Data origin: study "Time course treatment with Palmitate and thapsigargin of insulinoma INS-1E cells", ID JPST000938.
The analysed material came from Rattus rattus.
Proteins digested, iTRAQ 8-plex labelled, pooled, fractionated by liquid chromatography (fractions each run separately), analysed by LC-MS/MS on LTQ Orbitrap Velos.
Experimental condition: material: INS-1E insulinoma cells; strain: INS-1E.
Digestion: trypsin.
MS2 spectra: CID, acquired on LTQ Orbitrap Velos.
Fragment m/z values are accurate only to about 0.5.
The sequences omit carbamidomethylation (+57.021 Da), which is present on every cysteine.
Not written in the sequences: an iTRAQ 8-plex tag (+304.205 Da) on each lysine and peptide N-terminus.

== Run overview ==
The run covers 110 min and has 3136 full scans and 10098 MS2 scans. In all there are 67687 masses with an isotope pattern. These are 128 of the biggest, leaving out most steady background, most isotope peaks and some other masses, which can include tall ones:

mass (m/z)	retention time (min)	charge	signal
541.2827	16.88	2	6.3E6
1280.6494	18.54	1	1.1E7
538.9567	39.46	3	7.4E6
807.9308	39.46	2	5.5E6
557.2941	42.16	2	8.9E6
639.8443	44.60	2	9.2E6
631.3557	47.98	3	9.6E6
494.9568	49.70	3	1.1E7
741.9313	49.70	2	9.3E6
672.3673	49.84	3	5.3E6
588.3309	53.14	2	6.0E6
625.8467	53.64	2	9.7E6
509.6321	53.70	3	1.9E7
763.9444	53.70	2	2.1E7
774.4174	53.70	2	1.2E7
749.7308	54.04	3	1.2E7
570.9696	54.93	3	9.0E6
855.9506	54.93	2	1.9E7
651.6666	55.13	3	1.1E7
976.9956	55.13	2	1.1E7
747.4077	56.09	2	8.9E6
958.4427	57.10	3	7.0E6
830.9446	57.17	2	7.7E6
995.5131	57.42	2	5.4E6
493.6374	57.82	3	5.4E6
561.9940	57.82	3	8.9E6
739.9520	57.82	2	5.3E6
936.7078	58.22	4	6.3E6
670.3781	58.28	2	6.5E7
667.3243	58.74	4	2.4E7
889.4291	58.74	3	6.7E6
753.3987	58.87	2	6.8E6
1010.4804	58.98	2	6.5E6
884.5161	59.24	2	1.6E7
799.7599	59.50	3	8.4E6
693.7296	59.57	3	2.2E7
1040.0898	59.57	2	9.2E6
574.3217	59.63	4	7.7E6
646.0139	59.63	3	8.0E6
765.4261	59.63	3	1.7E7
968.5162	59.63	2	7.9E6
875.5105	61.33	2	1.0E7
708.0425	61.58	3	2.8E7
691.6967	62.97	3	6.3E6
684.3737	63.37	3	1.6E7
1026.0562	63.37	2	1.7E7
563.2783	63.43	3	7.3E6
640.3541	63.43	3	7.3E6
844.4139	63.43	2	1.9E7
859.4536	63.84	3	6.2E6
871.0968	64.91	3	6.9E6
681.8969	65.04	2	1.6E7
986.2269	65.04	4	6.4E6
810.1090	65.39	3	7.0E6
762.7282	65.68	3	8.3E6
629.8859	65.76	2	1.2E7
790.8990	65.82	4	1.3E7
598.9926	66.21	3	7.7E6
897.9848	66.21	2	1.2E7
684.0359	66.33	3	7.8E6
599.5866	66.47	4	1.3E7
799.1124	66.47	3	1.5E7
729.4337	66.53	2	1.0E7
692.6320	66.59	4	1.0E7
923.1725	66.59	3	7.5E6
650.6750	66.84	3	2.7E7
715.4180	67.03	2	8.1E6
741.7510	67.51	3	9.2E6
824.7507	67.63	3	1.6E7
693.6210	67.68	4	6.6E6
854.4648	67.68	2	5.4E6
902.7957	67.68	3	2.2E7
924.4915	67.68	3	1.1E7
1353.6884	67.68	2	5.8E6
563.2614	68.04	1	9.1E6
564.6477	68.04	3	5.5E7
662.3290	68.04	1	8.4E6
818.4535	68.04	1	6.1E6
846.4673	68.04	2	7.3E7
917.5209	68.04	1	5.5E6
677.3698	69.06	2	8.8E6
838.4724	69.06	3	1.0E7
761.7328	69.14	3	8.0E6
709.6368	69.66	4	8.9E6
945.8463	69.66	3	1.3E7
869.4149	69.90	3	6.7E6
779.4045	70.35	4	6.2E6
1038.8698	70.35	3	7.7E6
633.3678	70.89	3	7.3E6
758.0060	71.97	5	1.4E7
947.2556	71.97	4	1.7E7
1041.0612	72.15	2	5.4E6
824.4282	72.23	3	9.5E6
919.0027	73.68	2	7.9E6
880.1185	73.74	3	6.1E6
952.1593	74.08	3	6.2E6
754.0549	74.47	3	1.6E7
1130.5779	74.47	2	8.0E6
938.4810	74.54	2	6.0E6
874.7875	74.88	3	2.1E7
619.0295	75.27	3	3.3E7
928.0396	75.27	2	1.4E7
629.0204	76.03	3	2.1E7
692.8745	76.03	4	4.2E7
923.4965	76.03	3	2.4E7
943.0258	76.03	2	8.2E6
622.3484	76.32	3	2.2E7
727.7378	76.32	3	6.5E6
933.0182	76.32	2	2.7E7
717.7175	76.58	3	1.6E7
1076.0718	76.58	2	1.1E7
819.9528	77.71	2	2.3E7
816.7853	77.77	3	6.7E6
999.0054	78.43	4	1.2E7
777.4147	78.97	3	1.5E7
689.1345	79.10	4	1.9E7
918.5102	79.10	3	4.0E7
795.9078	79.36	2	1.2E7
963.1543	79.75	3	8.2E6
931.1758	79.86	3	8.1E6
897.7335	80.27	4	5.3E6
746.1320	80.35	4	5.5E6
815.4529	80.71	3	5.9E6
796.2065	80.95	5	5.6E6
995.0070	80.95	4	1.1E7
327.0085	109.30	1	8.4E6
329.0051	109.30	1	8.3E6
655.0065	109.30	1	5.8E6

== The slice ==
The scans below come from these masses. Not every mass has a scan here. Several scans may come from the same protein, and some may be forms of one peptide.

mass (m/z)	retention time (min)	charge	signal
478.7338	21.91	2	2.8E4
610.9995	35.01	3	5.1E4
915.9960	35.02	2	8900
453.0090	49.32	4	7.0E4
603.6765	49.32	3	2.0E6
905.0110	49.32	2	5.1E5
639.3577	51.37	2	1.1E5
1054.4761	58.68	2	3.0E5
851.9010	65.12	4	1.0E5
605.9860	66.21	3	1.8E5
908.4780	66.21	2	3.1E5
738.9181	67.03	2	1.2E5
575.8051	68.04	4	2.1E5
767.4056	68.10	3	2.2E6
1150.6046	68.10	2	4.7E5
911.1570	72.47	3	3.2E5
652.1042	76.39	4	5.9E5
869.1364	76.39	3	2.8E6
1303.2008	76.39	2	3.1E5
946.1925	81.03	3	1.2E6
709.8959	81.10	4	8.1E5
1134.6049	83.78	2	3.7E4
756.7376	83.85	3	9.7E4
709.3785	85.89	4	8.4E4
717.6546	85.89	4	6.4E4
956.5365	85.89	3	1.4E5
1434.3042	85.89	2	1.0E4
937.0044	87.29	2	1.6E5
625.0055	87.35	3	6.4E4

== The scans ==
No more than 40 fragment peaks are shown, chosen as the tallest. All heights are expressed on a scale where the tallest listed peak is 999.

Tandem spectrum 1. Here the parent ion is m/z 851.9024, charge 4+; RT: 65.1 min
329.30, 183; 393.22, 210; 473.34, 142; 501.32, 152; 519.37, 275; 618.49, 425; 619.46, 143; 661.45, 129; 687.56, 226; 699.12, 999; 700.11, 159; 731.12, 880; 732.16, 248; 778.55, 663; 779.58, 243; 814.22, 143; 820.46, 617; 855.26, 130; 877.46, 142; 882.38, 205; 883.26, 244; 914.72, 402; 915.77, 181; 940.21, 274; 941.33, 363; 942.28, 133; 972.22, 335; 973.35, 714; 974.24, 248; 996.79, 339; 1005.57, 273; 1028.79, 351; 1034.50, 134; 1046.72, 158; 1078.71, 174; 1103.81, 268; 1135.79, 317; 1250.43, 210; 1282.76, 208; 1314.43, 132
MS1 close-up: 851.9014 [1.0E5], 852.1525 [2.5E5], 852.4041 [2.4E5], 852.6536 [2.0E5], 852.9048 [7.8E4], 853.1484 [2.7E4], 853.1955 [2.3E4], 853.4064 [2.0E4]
Call: TIVCPM[+15.9949]IDVIDHDDFRYETQAGDAM[+15.9949]R, 90%
Fragment assignments: y3 393.22, y12(2+) 731.12, y15(2+) 914.72, y16(2+) 972.22, y22(2+) 1314.43, b2 519.37, b3 618.49, b4 778.55, b14(2+) 973.35, b15(2+) 1046.72, b2-H2O 501.32, y17(2+) or b24(3+) 1028.79, y19(2+) or b7 1135.79, b3 iso1 619.46, b4 iso1 779.58

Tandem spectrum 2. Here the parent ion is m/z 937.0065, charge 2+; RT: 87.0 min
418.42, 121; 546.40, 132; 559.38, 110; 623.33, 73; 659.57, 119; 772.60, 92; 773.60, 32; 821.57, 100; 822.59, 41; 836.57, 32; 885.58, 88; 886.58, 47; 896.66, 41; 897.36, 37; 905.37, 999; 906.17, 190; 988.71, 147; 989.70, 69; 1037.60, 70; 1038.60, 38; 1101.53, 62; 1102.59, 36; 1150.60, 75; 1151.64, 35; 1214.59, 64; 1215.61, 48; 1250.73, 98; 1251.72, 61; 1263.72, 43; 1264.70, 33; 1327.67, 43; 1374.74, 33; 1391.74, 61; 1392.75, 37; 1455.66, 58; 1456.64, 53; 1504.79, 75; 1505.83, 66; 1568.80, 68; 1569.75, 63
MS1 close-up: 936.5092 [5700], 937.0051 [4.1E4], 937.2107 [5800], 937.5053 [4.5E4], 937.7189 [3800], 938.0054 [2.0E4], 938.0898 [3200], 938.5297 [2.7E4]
Call: LQIITDFDM[+15.9949]TLSR, 99%
Fragment assignments: y5 623.33, y7 885.58, y9 1101.53, y10 1214.59, y11 1327.67, y12 1455.66, b1 418.42, b2 546.40, b3 659.57, b4 772.60, b6 988.71, b8 1250.73, b4 iso1 773.60, y7 iso1 886.58, b6 iso1 989.70, y9 iso1 1102.59, y10 iso1 1215.61, b8 iso1 1251.72, y12 iso1 1456.64

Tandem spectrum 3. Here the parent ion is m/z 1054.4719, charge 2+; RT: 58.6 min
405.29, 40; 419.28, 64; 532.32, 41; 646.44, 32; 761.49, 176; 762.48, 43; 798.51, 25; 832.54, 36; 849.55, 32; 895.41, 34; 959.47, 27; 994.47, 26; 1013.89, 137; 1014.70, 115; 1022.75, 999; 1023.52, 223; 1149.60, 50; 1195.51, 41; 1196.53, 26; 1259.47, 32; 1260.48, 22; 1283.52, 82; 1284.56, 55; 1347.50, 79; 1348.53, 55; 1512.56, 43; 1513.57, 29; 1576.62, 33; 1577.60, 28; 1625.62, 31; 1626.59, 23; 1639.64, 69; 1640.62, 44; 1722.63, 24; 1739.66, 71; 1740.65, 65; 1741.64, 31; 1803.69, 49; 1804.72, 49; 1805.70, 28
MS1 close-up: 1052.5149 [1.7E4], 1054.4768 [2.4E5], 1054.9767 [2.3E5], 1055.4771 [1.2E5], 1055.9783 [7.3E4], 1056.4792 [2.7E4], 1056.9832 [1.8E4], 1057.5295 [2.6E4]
Call: no peptide assigned

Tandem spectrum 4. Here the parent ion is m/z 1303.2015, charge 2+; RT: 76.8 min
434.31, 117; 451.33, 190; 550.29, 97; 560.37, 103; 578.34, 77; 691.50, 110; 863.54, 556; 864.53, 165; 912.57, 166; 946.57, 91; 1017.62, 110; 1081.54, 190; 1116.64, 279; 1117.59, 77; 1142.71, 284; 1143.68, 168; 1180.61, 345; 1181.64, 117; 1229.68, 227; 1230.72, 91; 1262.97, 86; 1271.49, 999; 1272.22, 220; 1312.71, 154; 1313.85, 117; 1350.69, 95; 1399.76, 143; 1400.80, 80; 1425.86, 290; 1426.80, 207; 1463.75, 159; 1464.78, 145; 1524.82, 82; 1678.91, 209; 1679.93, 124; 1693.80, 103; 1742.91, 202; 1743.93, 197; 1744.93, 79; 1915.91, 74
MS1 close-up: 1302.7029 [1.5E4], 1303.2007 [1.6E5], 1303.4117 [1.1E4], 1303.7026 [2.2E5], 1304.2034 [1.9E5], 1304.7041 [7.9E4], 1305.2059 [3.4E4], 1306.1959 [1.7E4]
Call: EGSIGDM[+15.9949]AVLGITESFQVK, 99%
Fragment assignments: y1 451.33, y5 912.57, y7 1142.71, y9 1312.71, y10 1425.86, y11 1524.82, y13 1742.91, b1 434.31, b3 578.34, b4 691.50, b6 863.54, b8 1081.54, b9 1180.61, b11 1350.69, b12 1463.75, b14 1693.80, b3-H2O 560.37, a3 or y2 550.29, b6 iso1 864.53, y7 iso1 1143.68, b9 iso1 1181.64, y9 iso1 1313.85, y10 iso1 1426.80, b12 iso1 1464.78, y13 iso1 1743.93

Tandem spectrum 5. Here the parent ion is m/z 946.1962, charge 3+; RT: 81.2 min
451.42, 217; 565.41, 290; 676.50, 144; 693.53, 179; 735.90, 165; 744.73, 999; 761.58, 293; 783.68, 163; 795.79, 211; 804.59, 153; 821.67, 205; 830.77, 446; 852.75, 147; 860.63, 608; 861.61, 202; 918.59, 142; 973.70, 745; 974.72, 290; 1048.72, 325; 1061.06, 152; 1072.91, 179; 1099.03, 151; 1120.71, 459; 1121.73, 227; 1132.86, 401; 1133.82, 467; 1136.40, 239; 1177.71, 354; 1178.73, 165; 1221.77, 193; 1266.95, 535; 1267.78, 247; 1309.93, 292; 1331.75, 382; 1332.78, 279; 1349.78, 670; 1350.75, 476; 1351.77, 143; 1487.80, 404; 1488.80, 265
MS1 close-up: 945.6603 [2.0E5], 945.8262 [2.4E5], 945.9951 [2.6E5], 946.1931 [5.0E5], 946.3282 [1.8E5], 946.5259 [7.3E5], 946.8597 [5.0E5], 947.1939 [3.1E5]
Call: DIVEVLFTQPNVELNQQNK, 99%
Fragment assignments: y1 451.42, y2 565.41, y3 693.53, y6 1048.72, y7 1177.71, y10 1487.80, y10(2+) 744.73, b4 761.58, b5 860.63, b6 973.70, b7 1120.71, b8 1221.77, b9 1349.78, b12(2+) 830.77, b16(2+) 1072.91, y3-NH3 676.50, y4-NH3 804.59, y5-NH3 918.59, y4 or b12-H2O(2+) 821.67, b5 iso1 861.61, b6 iso1 974.72, b7 iso1 1121.73, y7 iso1 1178.73, b9 iso1 1350.75, y10 iso1 1488.80

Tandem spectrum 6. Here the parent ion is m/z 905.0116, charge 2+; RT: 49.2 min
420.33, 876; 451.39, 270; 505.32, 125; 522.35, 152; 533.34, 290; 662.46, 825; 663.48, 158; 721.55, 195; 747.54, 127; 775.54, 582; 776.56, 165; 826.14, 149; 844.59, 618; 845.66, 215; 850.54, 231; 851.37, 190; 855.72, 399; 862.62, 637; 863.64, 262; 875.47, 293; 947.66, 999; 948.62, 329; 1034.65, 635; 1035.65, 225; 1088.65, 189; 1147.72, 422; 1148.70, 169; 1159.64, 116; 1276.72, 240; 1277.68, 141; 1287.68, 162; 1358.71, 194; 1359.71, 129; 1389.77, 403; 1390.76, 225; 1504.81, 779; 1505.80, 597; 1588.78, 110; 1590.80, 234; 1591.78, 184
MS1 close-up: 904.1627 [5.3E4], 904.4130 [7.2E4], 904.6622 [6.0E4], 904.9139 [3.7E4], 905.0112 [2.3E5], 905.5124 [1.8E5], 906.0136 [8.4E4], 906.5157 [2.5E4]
Call: DIELSPEAQAK, 99%
Fragment assignments: y1 451.39, y2 522.35, y4 721.55, y5 850.54, y6 947.66, y7 1034.65, y8 1147.72, y9 1276.72, y10 1389.77, b1 420.33, b2 533.34, b3 662.46, b4 775.54, b5 862.62, b7 1088.65, b8 1159.64, b9 1287.68, b10 1358.71, b5-H2O 844.59, a4 747.54, a2 or y2-NH3 505.32, b3 iso1 663.48, b4 iso1 776.56, b5-H2O iso1 845.66, b5 iso1 863.64, y6 iso1 948.62, y7 iso1 1035.65, y8 iso1 1148.70, y9 iso1 1277.68, b10 iso1 1359.71, y10 iso1 1390.76

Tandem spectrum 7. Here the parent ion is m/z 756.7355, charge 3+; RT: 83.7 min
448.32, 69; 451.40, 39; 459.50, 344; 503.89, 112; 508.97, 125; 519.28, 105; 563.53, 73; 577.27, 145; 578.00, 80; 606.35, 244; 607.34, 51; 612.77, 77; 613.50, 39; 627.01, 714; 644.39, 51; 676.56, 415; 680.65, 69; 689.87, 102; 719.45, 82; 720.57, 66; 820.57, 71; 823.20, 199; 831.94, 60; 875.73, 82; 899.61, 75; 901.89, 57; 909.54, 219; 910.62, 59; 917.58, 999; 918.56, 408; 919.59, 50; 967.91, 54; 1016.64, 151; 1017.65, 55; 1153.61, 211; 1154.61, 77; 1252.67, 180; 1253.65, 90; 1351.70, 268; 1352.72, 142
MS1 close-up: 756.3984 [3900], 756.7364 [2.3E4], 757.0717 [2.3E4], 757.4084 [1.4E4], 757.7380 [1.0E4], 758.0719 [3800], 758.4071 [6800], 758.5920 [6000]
Call: VDQFDPFVVPTISAICR, 99%
Fragment assignments: y3 448.32, y4 519.28, y5 606.35, y6 719.45, y7 820.57, y8 917.58, y8(2+) 459.50, y9 1016.64, y9(2+) 508.97, y12(2+) 680.65, b5 909.54, b6(2+) 503.89, b7 1153.61, b7(2+) 577.27, b8 1252.67, b8(2+) 627.01, b9 1351.70, b9(2+) 676.56, b12(2+) 831.94, y8-H2O 899.61, b12-H2O(2+) 823.20, y15(2+) or b13(2+) 875.73, y5 iso1 607.34, b5 iso1 910.62, y8 iso1 918.56, y9 iso1 1017.65, b7 iso1 1154.61, b8 iso1 1253.65, b9 iso1 1352.72

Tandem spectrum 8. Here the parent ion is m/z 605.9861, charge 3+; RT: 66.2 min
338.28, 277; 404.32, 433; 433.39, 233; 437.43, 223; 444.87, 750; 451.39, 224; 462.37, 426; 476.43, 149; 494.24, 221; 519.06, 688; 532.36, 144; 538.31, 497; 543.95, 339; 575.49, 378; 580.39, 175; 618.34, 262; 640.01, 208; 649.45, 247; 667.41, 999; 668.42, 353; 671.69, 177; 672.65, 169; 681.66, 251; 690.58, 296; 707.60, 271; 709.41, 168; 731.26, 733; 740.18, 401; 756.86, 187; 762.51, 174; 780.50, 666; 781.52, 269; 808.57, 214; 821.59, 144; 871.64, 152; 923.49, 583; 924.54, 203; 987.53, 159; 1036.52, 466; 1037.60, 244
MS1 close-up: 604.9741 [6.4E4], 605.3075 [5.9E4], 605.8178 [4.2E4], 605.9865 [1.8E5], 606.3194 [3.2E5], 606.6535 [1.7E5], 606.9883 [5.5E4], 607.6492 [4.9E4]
Call: QEM[+15.9949]VDIIETVYR, 99%
Fragment assignments: y2 338.28, y3 437.43, y4 538.31, y5 667.41, y6 780.50, b1 433.39, b3 709.41, b4 808.57, b5 923.49, b6 1036.52, b6(2+) 519.06, b7(2+) 575.49, b8(2+) 640.01, b9(2+) 690.58, b10(2+) 740.18, b11(2+) 821.59, y5-H2O 649.45, y6-H2O 762.51, b9-H2O(2+) 681.66, y5 iso1 668.42, y6 iso1 781.52, b5 iso1 924.54, b6 iso1 1037.60

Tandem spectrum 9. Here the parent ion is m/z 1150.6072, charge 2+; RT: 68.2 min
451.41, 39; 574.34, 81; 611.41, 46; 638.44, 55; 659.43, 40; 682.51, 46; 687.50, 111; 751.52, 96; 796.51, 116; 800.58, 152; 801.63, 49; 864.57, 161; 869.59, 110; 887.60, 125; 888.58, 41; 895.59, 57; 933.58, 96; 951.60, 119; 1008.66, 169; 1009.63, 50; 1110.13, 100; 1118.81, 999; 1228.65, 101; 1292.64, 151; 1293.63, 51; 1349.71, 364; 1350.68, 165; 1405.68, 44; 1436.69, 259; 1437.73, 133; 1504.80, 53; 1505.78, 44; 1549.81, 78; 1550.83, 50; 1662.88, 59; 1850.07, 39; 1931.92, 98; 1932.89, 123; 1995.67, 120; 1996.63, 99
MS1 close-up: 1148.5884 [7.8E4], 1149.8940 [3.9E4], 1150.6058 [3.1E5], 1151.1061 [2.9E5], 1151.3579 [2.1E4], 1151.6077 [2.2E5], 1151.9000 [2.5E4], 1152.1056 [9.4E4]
Call: GM[+15.9949]ELLSPEDLVNACK, 99%
Fragment assignments: y1 451.41, y2 611.41, y3 682.51, y4 796.51, y5 895.59, y6 1008.66, y9 1349.71, y10 1436.69, y11 1549.81, y12 1662.88, b3 638.44, b4 751.52, b5 864.57, b6 951.60, b9 1292.64, b10 1405.68, b11 1504.80, b14 1850.07, y13-H2O(2+) 887.60, b6-H2O 933.58, y6 iso1 1009.63, b9 iso1 1293.63, y9 iso1 1350.68, y10 iso1 1437.73, b11 iso1 1505.78, y11 iso1 1550.83

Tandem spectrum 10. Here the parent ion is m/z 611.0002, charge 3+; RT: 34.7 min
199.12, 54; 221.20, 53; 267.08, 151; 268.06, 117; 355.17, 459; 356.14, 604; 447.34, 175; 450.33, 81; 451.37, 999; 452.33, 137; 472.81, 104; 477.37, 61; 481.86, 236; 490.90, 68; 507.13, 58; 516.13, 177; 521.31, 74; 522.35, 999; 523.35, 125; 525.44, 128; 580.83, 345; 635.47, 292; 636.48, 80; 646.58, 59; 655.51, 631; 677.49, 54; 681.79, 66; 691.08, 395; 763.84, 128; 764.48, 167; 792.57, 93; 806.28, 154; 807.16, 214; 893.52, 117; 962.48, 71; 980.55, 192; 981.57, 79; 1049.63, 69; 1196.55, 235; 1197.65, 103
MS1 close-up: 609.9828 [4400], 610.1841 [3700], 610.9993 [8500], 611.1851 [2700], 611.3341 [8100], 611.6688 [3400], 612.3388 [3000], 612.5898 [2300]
Call: TAEADTSSELAK, 99%
Fragment assignments: y1 451.37, y2 522.35, y3 635.47, y4 764.48, b2 477.37, b4 677.49, b5 792.57, b6 893.52, b6(2+) 447.34, b7 980.55, b7(2+) 490.90, b9 1196.55, b10(2+) 655.51, b11(2+) 691.08, b7-H2O 962.48, b7-H2O(2+) 481.86, b8-H2O 1049.63, b8-H2O(2+) 525.44, b10-H2O(2+) 646.58, b11-H2O(2+) 681.79, y1 iso1 452.33, y2 iso1 523.35, y3 iso1 636.48, b7 iso1 981.57, b9 iso1 1197.65

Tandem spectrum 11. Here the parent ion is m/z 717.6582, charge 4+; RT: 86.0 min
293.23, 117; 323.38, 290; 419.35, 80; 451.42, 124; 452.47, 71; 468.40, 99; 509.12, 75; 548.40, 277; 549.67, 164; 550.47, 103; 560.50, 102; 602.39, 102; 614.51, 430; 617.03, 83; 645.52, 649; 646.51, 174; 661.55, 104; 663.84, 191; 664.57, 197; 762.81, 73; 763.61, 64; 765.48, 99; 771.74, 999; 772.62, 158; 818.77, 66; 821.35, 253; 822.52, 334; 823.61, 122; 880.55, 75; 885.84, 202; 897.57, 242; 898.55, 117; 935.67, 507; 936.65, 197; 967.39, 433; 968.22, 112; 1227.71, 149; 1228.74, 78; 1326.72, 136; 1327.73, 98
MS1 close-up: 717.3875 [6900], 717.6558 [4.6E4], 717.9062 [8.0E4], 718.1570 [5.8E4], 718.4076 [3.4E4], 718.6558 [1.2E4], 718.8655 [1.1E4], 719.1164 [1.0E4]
Call: FLEAGIYEVPIVITDSGNPPK, 99%
Fragment assignments: y1 451.42, y2 548.40, y3 645.52, y3(2+) 323.38, y8(2+) 560.50, y9(2+) 617.03, y12(2+) 771.74, y13(2+) 821.35, y14(2+) 885.84, y15(2+) 967.39, b4 765.48, b5 822.52, b6 935.67, b6(2+) 468.40, b8 1227.71, b8(2+) 614.51, b9 1326.72, b12(2+) 818.77, y3 iso1 646.51, b5 iso1 823.61, b6 iso1 936.65, b8 iso1 1228.74, b9 iso1 1327.73

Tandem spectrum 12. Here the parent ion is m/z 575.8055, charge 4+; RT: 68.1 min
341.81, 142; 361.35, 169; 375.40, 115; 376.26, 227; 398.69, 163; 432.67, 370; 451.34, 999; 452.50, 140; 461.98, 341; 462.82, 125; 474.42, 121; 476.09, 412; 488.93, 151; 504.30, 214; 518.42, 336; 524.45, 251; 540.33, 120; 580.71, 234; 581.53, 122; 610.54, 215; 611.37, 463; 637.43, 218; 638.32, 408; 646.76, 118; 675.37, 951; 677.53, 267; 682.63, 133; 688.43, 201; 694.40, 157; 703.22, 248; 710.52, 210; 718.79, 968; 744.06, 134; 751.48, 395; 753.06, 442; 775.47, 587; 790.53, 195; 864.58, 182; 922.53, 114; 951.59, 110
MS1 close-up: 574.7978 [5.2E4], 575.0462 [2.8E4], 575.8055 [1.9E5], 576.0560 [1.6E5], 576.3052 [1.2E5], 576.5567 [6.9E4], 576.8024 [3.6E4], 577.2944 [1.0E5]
The same neutral mass as scan 9, at another charge and at about the same time. Recurring here: scan 9's b3, b4, b5, b6, y1 and y2.
Call: GM[+15.9949]ELLSPEDLVNACK, 99%
Fragment assignments: y1 451.34, y2 611.37, y3(2+) 341.81, y4(2+) 398.69, y9(2+) 675.37, y10(2+) 718.79, y11(2+) 775.47, b3 638.32, b4 751.48, b5 864.58, b6 951.59, b9(2+) 646.76, b11(2+) 753.06, b10-H2O(2+) 694.40, b11-H2O(2+) 744.06, y1 iso1 452.50

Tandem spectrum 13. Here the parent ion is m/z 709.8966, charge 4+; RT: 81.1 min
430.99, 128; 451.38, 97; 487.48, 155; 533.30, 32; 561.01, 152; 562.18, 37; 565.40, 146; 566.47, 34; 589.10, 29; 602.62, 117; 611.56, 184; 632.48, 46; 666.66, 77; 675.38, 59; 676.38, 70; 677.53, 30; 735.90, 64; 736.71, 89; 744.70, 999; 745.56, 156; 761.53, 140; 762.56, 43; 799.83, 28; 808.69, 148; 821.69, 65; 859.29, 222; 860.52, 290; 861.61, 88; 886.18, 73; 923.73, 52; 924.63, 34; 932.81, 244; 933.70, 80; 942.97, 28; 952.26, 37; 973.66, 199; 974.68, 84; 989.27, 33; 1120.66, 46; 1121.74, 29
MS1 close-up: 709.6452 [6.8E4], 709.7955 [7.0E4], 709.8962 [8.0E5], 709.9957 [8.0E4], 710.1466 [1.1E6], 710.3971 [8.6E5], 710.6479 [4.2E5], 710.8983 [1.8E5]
The same neutral mass as scan 5, at another charge and at about the same time. Shared peaks include that scan's b4, b5, b6, b7, y1, y2 and y10(2+).
Call: DIVEVLFTQPNVELNQQNK, 99%
Fragment assignments: y1 451.38, y2 565.40, y10(2+) 744.70, y11(2+) 808.69, y12(2+) 859.29, y13(2+) 932.81, y14(2+) 989.27, b2 533.30, b3 632.48, b4 761.53, b5 860.52, b5(2+) 430.99, b6 973.66, b6(2+) 487.48, b7 1120.66, b7(2+) 561.01, b8(2+) 611.56, y3-NH3 676.38, b13-H2O(2+) 886.18, y2 iso1 566.47, y3-NH3 iso1 677.53, b4 iso1 762.56, b5 iso1 861.61, b6 iso1 974.68, b7 iso1 1121.74

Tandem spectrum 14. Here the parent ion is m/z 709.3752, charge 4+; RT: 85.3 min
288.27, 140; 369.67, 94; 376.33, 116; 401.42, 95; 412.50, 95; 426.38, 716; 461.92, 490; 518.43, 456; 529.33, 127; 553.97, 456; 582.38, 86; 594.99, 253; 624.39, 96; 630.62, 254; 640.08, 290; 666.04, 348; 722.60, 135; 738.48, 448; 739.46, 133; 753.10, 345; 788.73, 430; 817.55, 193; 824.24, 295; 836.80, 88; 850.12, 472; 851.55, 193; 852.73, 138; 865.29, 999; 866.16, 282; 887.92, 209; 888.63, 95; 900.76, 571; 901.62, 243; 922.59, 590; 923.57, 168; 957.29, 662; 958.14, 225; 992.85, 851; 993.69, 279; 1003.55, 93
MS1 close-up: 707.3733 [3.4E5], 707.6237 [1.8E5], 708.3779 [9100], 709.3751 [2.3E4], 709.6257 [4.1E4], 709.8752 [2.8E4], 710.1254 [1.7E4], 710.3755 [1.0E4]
Call: ATM[+15.9949]NLALAGDILAAGQDAQCQLLR, 99%
Fragment assignments: y2 288.27, y3 401.42, y4 529.33, y6 817.55, y7 888.63, y8 1003.55, y10(2+) 594.99, y11(2+) 630.62, y12(2+) 666.04, y13(2+) 722.60, y15(2+) 836.80, y16(2+) 865.29, y17(2+) 900.76, y18(2+) 957.29, y19(2+) 992.85, b1 376.33, b3 624.39, b4 738.48, b5 851.55, b6 922.59, b10(2+) 640.08, b12(2+) 753.10, b13(2+) 788.73, b14(2+) 824.24, b4 iso1 739.46, b6 iso1 923.57

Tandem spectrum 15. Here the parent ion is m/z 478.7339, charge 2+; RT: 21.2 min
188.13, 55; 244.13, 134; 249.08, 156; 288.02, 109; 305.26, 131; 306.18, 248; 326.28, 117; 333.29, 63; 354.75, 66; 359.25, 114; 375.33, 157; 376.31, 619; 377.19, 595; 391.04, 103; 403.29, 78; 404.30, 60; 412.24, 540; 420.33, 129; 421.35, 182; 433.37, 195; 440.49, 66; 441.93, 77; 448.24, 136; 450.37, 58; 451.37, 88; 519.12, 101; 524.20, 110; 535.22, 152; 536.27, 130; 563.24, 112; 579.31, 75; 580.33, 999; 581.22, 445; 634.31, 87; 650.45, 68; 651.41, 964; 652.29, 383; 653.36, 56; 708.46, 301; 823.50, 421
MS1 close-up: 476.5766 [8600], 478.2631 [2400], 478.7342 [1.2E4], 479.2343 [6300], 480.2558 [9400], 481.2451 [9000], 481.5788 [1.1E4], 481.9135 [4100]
Call: AGFAGDD, 99%
Fragment assignments: y2 249.08, y3 306.18, y4 377.19, y5 524.20, b1 376.31, b2 433.37, b3 580.33, b4 651.41, b5 708.46, b6 823.50, y4-H2O 359.25, y6-H2O 563.24, b4 iso1 652.29

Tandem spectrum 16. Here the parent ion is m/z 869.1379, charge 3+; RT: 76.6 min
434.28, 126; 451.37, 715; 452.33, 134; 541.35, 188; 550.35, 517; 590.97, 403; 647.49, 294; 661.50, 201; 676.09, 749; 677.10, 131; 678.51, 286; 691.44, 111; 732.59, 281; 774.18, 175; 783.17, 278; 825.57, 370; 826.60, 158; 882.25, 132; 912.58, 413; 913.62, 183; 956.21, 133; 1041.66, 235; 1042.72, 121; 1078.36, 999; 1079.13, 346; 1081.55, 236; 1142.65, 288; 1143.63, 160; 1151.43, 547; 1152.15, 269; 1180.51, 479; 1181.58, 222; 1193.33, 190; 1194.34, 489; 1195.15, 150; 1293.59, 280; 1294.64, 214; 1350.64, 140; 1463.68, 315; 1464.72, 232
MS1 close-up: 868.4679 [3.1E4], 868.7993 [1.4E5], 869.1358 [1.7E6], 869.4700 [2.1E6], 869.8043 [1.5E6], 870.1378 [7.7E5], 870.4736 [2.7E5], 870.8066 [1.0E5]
The same neutral mass as scan 4, at another charge and at about the same time. Recurring here: that scan's b4, b8, b9, b11, b12, y1, y5 and y7.
Call: EGSIGDM[+15.9949]AVLGITESFQVK, 99%
Fragment assignments: y1 451.37, y3 678.51, y4 825.57, y5 912.58, y6 1041.66, y7 1142.65, b1 434.28, b4 691.44, b8 1081.55, b8(2+) 541.35, b9 1180.51, b9(2+) 590.97, b10 1293.59, b10(2+) 647.49, b11 1350.64, b11(2+) 676.09, b12 1463.68, b12(2+) 732.59, b13(2+) 783.17, b18(2+) 1078.36, y3-NH3 661.50, b13-H2O(2+) 774.18, b15-H2O(2+) 882.25, y2 or a3 550.35, y1 iso1 452.33, y4 iso1 826.60, y5 iso1 913.62, y6 iso1 1042.72, y7 iso1 1143.63, b9 iso1 1181.58, b10 iso1 1294.64, b12 iso1 1464.72

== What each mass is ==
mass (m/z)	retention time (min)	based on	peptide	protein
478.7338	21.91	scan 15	AGFAGDD	Actb (or a close relative)
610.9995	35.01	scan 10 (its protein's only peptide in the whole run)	TAEADTSSELAK	Setd2 (rests on one peptide)
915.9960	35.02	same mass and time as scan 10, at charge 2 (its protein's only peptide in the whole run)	TAEADTSSELAK	Setd2 (rests on one peptide)
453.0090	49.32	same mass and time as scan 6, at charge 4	DIELSPEAQAK	Mthfd1l
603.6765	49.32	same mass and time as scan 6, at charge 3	DIELSPEAQAK	Mthfd1l
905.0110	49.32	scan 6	DIELSPEAQAK	Mthfd1l
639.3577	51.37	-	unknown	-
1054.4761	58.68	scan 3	unknown	-
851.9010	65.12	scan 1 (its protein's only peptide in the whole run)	TIVCPM[+15.9949]IDVIDHDDFRYETQAGDAM[+15.9949]R	Galnt10 (rests on one peptide)
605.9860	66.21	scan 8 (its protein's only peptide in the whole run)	QEM[+15.9949]VDIIETVYR	Txnl4a (rests on one peptide)
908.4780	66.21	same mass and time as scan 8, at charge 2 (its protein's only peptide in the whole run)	QEM[+15.9949]VDIIETVYR	Txnl4a (rests on one peptide)
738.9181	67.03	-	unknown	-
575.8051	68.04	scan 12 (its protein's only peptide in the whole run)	GM[+15.9949]ELLSPEDLVNACK	Vps36 (rests on one peptide)
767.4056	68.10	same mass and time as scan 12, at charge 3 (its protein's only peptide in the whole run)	GM[+15.9949]ELLSPEDLVNACK	Vps36 (rests on one peptide)
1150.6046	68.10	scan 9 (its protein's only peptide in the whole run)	GM[+15.9949]ELLSPEDLVNACK	Vps36 (rests on one peptide)
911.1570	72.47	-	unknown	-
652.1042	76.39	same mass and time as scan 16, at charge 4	EGSIGDM[+15.9949]AVLGITESFQVK	Cct2
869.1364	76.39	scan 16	EGSIGDM[+15.9949]AVLGITESFQVK	Cct2
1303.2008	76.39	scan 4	EGSIGDM[+15.9949]AVLGITESFQVK	Cct2
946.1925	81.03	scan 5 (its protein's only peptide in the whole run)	DIVEVLFTQPNVELNQQNK	Ostf1 (rests on one peptide)
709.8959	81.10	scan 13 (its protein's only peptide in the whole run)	DIVEVLFTQPNVELNQQNK	Ostf1 (rests on one peptide)
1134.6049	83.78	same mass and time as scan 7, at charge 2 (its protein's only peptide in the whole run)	VDQFDPFVVPTISAICR	Prim1 (rests on one peptide)
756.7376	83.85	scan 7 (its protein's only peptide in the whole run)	VDQFDPFVVPTISAICR	Prim1 (rests on one peptide)
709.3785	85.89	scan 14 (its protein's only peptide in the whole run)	ATM[+15.9949]NLALAGDILAAGQDAQCQLLR	Preb (rests on one peptide)
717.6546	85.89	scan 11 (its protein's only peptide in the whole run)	FLEAGIYEVPIVITDSGNPPK	Cdh2 (rests on one peptide)
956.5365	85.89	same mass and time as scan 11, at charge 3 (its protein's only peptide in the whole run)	FLEAGIYEVPIVITDSGNPPK	Cdh2 (rests on one peptide)
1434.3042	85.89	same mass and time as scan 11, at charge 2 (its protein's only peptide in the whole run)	FLEAGIYEVPIVITDSGNPPK	Cdh2 (rests on one peptide)
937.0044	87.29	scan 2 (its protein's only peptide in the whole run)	LQIITDFDM[+15.9949]TLSR	Nt5c3a (rests on one peptide)
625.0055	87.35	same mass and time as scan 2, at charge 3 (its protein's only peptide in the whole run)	LQIITDFDM[+15.9949]TLSR	Nt5c3a (rests on one peptide)